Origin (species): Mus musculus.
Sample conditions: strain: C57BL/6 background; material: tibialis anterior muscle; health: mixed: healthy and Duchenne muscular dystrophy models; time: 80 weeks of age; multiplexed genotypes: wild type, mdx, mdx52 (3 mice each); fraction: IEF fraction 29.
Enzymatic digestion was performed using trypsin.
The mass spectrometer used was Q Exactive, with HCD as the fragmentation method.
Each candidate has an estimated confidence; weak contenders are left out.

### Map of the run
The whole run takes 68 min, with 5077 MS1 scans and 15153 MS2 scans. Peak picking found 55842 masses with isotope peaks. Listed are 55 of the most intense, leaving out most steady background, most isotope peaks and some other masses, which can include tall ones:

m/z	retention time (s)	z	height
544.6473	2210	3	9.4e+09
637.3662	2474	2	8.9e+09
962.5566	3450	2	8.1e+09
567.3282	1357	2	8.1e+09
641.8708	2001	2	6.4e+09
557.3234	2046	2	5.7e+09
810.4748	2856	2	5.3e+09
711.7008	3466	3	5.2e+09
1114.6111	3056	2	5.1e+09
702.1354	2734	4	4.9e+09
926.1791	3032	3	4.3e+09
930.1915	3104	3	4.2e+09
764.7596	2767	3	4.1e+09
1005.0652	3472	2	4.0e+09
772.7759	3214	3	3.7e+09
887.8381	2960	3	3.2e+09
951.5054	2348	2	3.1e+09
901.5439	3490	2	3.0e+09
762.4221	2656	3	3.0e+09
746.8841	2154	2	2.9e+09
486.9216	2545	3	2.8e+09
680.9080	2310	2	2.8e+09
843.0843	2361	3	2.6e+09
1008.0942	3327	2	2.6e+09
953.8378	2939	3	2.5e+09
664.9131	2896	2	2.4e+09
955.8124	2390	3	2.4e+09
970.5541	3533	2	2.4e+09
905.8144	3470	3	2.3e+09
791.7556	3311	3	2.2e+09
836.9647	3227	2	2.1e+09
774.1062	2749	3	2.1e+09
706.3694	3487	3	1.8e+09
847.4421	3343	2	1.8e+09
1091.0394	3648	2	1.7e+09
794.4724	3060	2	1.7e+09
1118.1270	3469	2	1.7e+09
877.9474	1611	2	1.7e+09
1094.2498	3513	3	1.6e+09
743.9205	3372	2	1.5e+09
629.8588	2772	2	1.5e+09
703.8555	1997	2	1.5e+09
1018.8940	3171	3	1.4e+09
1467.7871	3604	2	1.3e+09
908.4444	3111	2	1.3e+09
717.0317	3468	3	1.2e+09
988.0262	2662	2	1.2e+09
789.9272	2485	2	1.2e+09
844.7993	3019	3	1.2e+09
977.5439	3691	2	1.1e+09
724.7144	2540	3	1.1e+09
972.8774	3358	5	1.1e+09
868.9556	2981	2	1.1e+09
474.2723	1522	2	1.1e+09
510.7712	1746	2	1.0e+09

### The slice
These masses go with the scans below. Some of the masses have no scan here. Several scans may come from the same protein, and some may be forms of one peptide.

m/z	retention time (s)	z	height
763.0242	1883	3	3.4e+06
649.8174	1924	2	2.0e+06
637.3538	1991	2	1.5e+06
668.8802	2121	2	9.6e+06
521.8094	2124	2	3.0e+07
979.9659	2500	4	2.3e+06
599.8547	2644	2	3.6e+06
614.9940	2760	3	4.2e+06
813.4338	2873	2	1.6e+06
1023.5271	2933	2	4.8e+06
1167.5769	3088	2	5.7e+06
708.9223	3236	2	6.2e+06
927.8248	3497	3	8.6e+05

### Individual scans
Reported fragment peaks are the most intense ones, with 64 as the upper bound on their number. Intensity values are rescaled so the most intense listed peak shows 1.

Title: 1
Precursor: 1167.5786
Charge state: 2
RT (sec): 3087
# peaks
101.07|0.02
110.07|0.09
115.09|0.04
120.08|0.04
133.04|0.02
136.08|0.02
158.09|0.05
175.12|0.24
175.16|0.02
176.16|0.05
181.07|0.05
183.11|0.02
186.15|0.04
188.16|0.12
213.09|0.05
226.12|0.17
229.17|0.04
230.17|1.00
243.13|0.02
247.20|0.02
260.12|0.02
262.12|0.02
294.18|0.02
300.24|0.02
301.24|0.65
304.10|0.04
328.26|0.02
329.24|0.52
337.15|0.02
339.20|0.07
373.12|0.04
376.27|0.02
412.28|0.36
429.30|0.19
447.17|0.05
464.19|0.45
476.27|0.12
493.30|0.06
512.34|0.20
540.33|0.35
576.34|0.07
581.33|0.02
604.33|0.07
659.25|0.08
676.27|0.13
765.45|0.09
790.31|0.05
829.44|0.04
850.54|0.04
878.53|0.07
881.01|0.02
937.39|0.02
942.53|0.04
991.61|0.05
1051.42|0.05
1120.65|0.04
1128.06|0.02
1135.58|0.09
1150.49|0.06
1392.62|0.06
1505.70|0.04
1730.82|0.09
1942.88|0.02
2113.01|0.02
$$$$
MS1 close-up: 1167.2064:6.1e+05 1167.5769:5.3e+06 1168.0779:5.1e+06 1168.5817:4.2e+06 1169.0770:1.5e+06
Putative peptide: [TMT6plex]-VM[Oxidation]QPQILEVNFNPDC[Carbamidomethyl]ER
Match confidence: 99%
Fragment ions: 175.12 y1; 464.19 y3; 676.27 y5; 790.31 y6; 937.39 y7; 1051.42 y8; 1150.49 y9; 1392.62 y11; 1505.70 y12; 1730.82 y14; 329.24 b1; 476.27 b2; 604.33 b3; 829.44 b5; 942.53 b6; 158.09 y1-NH3; 447.17 y3-NH3; 659.25 y5-NH3; 412.28 b2-CH4SO; 540.33 b3-CH4SO; 765.45 b5-CH4SO; 878.53 b6-CH4SO; 991.61 b7-CH4SO; 1120.65 b8-CH4SO; 301.24 a1; 576.34 a3; 1135.58 parent-CH4SO++; 213.09 internal-PD; 226.12 internal-QP; 243.13 internal-LE; 262.12 internal-NF; 339.20 internal-PQI; 373.12 internal-PDC[Carbamidomethyl]; 581.33 internal-PQILE; 101.07 Imm-Q; 120.08 Imm-F; 133.04 Imm-C(cam); 230.17 tag ion

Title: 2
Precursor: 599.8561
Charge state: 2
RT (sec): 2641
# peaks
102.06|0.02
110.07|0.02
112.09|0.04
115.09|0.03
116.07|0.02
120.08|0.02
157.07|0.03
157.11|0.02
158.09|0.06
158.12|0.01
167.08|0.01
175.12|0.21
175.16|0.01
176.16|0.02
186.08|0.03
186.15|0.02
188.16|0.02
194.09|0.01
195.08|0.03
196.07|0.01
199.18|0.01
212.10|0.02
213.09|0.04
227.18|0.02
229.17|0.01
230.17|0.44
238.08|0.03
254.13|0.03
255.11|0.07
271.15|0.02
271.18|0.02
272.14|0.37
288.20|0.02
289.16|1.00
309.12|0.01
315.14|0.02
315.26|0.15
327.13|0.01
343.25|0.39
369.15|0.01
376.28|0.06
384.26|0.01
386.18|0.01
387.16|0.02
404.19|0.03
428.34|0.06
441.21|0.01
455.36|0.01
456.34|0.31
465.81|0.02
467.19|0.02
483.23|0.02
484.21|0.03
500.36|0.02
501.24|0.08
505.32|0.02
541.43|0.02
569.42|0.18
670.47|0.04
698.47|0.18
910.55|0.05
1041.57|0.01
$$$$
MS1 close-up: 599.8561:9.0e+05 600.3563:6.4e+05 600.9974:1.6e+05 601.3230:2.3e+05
Putative peptide: [TMT6plex]-LILEPN[Deamidated]NR
Match confidence: 99%
Fragment ions: 175.12 y1; 289.16 y2; 404.19 y3; 501.24 y4; 343.25 b1; 456.34 b2; 569.42 b3; 698.47 b4; 910.55 b6; 157.11 y1-H2O; 158.09 y1-NH3; 271.15 y2-H2O; 272.14 y2-NH3; 386.18 y3-H2O; 387.16 y3-NH3; 483.23 y4-H2O; 484.21 y4-NH3; 315.26 a1; 428.34 a2; 541.43 a3; 670.47 a4; 199.18 internal-IL-CO; 213.09 internal-PN[Deamidated]; 227.18 internal-IL; 327.13 internal-PN[Deamidated]N; 102.06 Imm-E; 112.09 Imm-R-NH3; 230.17 tag ion

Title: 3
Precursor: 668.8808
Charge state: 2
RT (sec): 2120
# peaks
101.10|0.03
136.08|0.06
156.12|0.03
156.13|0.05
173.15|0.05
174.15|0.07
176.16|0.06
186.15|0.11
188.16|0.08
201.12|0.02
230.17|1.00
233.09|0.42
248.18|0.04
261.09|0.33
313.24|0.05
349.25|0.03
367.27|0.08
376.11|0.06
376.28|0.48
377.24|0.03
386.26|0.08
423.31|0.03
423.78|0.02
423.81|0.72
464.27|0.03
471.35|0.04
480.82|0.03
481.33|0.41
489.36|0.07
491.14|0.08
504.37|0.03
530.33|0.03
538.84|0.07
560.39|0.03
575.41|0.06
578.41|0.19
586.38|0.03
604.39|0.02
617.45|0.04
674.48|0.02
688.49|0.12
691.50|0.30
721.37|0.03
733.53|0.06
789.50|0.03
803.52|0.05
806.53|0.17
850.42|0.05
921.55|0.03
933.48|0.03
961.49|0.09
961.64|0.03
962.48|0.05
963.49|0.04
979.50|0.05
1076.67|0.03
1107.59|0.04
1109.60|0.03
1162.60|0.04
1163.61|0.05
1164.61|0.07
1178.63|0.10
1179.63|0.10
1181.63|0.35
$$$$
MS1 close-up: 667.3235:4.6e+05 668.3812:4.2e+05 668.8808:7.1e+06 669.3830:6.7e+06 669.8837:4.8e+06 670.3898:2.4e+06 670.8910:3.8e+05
Putative peptide: [Acetyl]-MSDDIK[TMT6plex]K[TMT6plex]
Match confidence: 95%
Fragment ions: 376.28 y1; 733.53 y2; 961.64 y4; 481.33 y4++; 1076.67 y5; 538.84 y5++; 261.09 b2; 376.11 b3; 491.14 b4; 961.49 b6; 530.33 y5-NH3++; 233.09 a2; 933.48 a6; 586.38 internal-DIK[TMT6plex]; 230.17 tag ion

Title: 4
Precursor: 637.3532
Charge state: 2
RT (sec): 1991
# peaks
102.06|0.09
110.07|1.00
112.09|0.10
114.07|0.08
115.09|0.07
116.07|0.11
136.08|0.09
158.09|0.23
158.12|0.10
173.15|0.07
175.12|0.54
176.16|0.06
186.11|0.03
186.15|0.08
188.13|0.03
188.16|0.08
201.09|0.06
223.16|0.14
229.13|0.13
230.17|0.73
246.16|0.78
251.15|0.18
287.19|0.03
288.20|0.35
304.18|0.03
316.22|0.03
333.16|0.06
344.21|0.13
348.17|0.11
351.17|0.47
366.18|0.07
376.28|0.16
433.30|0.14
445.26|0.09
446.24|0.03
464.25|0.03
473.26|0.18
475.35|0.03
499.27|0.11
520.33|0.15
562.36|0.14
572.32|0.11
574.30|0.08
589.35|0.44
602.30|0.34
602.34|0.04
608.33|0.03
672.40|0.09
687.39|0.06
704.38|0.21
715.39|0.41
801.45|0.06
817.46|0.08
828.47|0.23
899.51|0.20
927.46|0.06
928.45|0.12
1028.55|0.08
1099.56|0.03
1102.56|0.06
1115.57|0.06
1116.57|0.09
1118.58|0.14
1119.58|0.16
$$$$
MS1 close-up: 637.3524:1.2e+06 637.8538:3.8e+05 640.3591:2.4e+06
Putative peptide: [TMT6plex]-NEELLAEAR
Match confidence: 99%
Fragment ions: 175.12 y1; 246.16 y2; 446.24 y4; 672.40 y6; 801.45 y7; 344.21 b1; 473.26 b2; 602.30 b3; 715.39 b4; 828.47 b5; 899.51 b6; 1028.55 b7; 158.09 y1-NH3; 229.13 y2-NH3; 316.22 a1; 445.26 a2; 574.30 a3; 687.39 a4; 102.06 Imm-E; 112.09 Imm-R-NH3; 230.17 tag ion

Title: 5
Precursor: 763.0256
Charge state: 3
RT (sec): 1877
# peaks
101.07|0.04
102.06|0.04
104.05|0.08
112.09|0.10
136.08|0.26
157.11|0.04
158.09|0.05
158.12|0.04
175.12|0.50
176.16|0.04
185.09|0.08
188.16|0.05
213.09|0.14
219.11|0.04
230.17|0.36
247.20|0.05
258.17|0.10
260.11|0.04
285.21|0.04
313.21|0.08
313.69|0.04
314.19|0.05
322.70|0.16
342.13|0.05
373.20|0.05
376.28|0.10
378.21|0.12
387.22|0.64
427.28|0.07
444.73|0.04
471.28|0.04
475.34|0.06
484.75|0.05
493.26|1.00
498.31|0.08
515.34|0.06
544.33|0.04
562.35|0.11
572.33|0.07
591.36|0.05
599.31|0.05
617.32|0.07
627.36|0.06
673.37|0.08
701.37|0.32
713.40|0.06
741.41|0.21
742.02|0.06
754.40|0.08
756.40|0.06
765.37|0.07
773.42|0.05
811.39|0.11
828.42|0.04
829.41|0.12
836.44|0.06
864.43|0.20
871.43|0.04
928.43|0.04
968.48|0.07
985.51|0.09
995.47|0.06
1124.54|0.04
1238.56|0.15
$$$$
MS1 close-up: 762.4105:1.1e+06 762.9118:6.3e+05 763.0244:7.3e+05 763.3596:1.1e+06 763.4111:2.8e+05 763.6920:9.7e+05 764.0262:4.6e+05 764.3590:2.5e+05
Putative peptide: [TMT6plex]-M[Oxidation]TGTEYMQDPDEEALRR
Match confidence: 99%
Fragment ions: 175.12 y1; 515.34 y4; 258.17 y4++; 322.70 y5++; 773.42 y6; 387.22 y6++; 444.73 y7++; 985.51 y8; 493.26 y8++; 765.37 b5; 928.43 b6; 157.11 y1-H2O; 158.09 y1-NH3; 313.21 y2-H2O; 314.19 y2-NH3; 427.28 y3-NH3; 498.31 y4-NH3; 627.36 y5-NH3; 313.69 y5-H2O++; 756.40 y6-NH3; 378.21 y6-H2O++; 871.43 y7-NH3; 968.48 y8-NH3; 484.75 y8-NH3++; 471.28 b3-CH4SO; 572.33 b4-CH4SO; 701.37 b5-CH4SO; 864.43 b6-CH4SO; 995.47 b7-CH4SO; 1238.56 b9-CH4SO; 185.09 internal-DP-CO; 213.09 internal-DP; 260.11 internal-MQ; 342.13 internal-PDE; 101.07 Imm-Q; 102.06 Imm-E; 104.05 Imm-M; 112.09 Imm-R-NH3; 136.08 Imm-Y; 230.17 tag ion

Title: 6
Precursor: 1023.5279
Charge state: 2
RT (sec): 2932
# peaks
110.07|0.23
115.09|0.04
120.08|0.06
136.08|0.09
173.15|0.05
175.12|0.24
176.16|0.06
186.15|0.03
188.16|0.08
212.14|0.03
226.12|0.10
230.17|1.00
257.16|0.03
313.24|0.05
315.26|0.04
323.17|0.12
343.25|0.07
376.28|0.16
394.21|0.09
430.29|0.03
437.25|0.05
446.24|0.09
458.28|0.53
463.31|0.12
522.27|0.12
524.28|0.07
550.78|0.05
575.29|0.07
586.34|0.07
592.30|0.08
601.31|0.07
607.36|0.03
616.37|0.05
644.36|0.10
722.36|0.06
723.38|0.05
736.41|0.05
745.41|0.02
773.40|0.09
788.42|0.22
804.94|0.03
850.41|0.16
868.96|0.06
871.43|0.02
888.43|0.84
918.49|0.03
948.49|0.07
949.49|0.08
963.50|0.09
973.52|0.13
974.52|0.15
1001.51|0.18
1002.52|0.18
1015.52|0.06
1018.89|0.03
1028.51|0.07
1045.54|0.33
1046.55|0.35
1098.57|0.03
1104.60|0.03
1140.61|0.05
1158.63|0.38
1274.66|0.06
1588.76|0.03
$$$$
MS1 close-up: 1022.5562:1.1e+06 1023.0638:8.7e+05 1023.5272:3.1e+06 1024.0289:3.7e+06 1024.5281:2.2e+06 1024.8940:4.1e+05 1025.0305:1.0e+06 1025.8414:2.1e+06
Putative peptide: [TMT6plex]-K[Succinyl]WEDLPPQAQSYVR
Match confidence: 90%
Fragment ions: 175.12 y1; 437.25 y3; 524.28 y4; 723.38 y6; 948.49 y8; 1045.54 y9; 1158.63 y10; 1588.76 y13; 458.28 b1; 644.36 b2; 773.40 b3; 888.43 b4; 1001.51 b5; 1098.57 b6; 257.16 y2-NH3; 1028.51 y9-NH3; 1140.61 y10-H2O; 430.29 a1; 616.37 a2; 745.41 a3; 973.52 a5; 226.12 internal-PQ; 323.17 internal-PPQ; 394.21 internal-PPQA; 522.27 internal-PPQAQ; 136.08 Imm-Y; 230.17 tag ion; 949.49 y8 M+1; 974.52 a5 M+1; 1002.52 b5 M+1; 1046.55 y9 M+1

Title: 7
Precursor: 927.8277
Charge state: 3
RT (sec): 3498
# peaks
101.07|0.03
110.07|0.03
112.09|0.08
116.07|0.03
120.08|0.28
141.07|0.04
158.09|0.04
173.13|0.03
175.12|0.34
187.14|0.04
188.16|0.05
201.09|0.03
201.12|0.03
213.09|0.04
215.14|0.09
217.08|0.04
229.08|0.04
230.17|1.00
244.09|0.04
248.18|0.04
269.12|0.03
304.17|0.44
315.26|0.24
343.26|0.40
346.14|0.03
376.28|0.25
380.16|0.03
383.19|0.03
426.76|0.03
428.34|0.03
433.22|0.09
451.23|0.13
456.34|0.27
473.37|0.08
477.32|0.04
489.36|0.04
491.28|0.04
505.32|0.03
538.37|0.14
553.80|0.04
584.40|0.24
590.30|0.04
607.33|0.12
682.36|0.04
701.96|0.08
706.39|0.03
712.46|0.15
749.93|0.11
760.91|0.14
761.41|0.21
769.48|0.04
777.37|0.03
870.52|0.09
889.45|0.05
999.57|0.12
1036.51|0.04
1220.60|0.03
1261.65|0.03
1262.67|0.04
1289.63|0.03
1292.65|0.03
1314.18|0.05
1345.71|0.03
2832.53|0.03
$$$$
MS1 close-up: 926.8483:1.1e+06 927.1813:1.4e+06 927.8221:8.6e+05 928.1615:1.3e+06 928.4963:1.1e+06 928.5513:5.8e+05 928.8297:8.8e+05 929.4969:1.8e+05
Putative peptide: [TMT6plex]-ILQQGTEFDTLAETVLADRFER
Match confidence: 99%
Fragment ions: 175.12 y1; 451.23 y3; 607.33 y4; 304.17 y4++; 553.80 y9++; 760.91 y13++; 343.26 b1; 456.34 b2; 584.40 b3; 712.46 b4; 769.48 b5; 870.52 b6; 999.57 b7; 1261.65 b9; 158.09 y1-NH3; 433.22 y3-H2O; 590.30 y4-NH3; 889.45 y7-NH3; 315.26 a1; 428.34 a2; 173.13 internal-TV-CO; 187.14 internal-TL-CO; 201.09 internal-AE; 201.12 internal-TV; 215.14 internal-TL; 217.08 internal-DT; 101.07 Imm-Q; 112.09 Imm-R-NH3; 120.08 Imm-F; 230.17 tag ion; 761.41 y13++ M+1

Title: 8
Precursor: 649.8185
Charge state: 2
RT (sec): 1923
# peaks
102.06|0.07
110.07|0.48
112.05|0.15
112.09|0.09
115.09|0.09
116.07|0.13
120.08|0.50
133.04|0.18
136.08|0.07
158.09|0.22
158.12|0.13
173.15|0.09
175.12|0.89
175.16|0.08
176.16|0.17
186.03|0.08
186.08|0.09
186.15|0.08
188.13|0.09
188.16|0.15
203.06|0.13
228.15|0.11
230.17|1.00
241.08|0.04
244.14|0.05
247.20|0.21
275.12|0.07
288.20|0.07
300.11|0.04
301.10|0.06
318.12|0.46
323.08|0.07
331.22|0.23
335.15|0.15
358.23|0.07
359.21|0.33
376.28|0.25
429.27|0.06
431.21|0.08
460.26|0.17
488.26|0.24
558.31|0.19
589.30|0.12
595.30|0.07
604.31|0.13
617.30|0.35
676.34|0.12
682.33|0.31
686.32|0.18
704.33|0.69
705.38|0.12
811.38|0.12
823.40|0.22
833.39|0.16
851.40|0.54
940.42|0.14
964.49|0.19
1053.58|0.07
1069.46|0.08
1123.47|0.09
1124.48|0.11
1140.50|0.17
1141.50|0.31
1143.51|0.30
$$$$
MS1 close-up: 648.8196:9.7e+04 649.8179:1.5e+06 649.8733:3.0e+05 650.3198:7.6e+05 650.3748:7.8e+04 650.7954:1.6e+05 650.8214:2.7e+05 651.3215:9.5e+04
Putative peptide: [TMT6plex]-EEESFIC[Carbamidomethyl]R
Match confidence: 99%
Fragment ions: 175.12 y1; 335.15 y2; 595.30 y4; 682.33 y5; 811.38 y6; 940.42 y7; 359.21 b1; 488.26 b2; 617.30 b3; 704.33 b4; 851.40 b5; 964.49 b6; 158.09 y1-NH3; 318.12 y2-NH3; 431.21 y3-NH3; 686.32 b4-H2O; 833.39 b5-H2O; 331.22 a1; 460.26 a2; 589.30 a3; 676.34 a4; 823.40 a5; 102.06 Imm-E; 112.09 Imm-R-NH3; 120.08 Imm-F; 133.04 Imm-C(cam); 230.17 tag ion

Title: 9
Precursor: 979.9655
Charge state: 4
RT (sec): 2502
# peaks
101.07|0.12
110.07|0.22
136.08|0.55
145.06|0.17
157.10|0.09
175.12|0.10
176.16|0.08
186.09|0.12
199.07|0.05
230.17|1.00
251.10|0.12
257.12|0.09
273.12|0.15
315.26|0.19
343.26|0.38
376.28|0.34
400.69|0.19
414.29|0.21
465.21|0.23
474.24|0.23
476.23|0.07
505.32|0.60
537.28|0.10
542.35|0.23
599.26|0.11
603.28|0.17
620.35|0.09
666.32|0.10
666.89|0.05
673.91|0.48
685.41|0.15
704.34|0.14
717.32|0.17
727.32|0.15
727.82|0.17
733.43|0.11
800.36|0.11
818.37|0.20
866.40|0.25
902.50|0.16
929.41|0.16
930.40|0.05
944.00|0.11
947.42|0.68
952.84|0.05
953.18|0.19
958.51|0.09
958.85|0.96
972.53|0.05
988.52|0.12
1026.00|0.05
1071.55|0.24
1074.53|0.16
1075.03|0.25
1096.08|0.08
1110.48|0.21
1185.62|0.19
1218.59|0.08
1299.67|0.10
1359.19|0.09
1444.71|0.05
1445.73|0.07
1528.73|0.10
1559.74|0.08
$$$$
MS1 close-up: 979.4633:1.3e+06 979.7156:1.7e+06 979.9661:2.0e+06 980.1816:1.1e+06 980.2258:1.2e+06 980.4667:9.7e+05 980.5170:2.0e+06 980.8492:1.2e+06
Putative peptide: [TMT6plex]-EDENTEYSGQAVQSPPSGHIDVQTHLAEEFNTR with an M+2 precursor
Match confidence: 90%
Fragment ions: 175.12 y1; 537.28 y4; 666.32 y5; 866.40 y7; 1444.71 y12; 1559.74 y13; 1026.00 y18++; 1074.53 y19++; 474.24 b2; 603.28 b3; 717.32 b4; 818.37 b5; 947.42 b6; 1110.48 b7; 800.36 b5-H2O; 929.41 b6-H2O; 257.12 internal-GQA; 273.12 internal-SGQ; 476.23 internal-PPSGH; 101.07 Imm-Q; 110.07 Imm-H; 136.08 Imm-Y; 230.17 tag ion; 1075.03 y19++ M+1; 1445.73 y12 M+1

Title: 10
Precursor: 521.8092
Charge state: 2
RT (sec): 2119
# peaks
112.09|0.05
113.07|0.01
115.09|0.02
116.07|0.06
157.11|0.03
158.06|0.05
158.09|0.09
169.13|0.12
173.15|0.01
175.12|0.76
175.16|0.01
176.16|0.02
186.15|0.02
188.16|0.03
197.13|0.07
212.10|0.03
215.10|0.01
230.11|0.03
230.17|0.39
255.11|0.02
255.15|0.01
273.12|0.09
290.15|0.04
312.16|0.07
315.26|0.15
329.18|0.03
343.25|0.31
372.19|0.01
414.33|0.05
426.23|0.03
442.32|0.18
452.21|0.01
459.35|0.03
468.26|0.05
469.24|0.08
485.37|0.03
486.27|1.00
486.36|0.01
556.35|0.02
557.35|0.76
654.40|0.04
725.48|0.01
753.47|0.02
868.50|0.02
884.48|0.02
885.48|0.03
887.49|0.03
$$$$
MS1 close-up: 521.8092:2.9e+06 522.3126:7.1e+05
Putative peptide: [TMT6plex]-LVDPVDR
Match confidence: 99%
Fragment ions: 175.12 y1; 290.15 y2; 486.27 y4; 343.25 b1; 442.32 b2; 557.35 b3; 654.40 b4; 753.47 b5; 868.50 b6; 157.11 y1-H2O; 158.09 y1-NH3; 273.12 y2-NH3; 372.19 y3-NH3; 468.26 y4-H2O; 469.24 y4-NH3; 315.26 a1; 414.33 a2; 725.48 a5; 169.13 internal-PV-CO; 197.13 internal-PV; 215.10 internal-VD; 312.16 internal-VDP; 112.09 Imm-R-NH3; 230.17 tag ion

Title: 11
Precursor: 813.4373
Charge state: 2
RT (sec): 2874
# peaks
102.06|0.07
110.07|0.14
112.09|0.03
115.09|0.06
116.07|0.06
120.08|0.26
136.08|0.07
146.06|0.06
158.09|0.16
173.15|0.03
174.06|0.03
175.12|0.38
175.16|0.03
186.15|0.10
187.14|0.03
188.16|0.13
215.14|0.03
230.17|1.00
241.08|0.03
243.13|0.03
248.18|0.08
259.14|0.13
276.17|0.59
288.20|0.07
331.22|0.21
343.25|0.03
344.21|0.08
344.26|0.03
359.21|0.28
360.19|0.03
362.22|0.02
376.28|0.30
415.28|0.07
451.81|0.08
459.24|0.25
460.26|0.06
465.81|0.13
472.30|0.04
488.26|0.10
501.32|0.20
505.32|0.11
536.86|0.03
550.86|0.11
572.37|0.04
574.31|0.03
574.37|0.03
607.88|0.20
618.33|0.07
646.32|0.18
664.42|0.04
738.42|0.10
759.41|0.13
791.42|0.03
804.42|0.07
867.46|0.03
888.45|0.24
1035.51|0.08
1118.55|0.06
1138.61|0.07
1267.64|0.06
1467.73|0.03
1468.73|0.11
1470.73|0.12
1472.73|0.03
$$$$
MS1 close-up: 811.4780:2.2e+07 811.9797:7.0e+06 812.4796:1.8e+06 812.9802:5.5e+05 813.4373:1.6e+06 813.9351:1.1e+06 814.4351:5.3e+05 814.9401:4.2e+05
Putative peptide: [TMT6plex]-EEGTLEFTLTTR
Match confidence: 99%
Fragment ions: 175.12 y1; 276.17 y2; 738.42 y6; 867.46 y7; 1138.61 y10; 1267.64 y11; 359.21 b1; 488.26 b2; 646.32 b4; 759.41 b5; 888.45 b6; 1035.51 b7; 158.09 y1-NH3; 259.14 y2-NH3; 360.19 y3-NH3; 1118.55 b8-H2O; 331.22 a1; 460.26 a2; 618.33 a4; 804.42 parent-H2O++; 187.14 internal-TL-CO; 215.14 internal-TL; 243.13 internal-LE; 102.06 Imm-E; 112.09 Imm-R-NH3; 120.08 Imm-F; 230.17 tag ion

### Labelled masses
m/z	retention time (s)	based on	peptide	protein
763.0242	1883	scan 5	[TMT6plex]-M[Oxidation]TGTEYMQDPDEEALRR	Ldb3
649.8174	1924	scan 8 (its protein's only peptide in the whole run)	[TMT6plex]-EEESFIC[Carbamidomethyl]R	Engase (rests on one peptide)
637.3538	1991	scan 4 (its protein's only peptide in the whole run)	[TMT6plex]-NEELLAEAR	Drp2 (rests on one peptide)
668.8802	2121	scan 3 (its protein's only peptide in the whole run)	[Acetyl]-MSDDIK[TMT6plex]K[TMT6plex]	Focad (rests on one peptide)
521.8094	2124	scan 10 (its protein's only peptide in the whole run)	[TMT6plex]-LVDPVDR	Mrpl24 (rests on one peptide)
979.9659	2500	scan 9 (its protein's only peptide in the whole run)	[TMT6plex]-EDENTEYSGQAVQSPPSGHIDVQTHLAEEFNTR with an M+2 precursor	Nedd4 (rests on one peptide)
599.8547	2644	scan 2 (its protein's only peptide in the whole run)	[TMT6plex]-LILEPN[Deamidated]NR	Plg (rests on one peptide)
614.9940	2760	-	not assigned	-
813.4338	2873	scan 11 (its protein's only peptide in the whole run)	[TMT6plex]-EEGTLEFTLTTR	Cspg4 (rests on one peptide)
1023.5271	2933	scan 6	[TMT6plex]-K[Succinyl]WEDLPPQAQSYVR	Adss1
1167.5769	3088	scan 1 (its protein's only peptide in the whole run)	[TMT6plex]-VM[Oxidation]QPQILEVNFNPDC[Carbamidomethyl]ER	Ttll12 (rests on one peptide)
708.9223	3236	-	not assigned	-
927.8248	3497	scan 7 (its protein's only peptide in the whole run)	[TMT6plex]-ILQQGTEFDTLAETVLADRFER	Nf1 (rests on one peptide)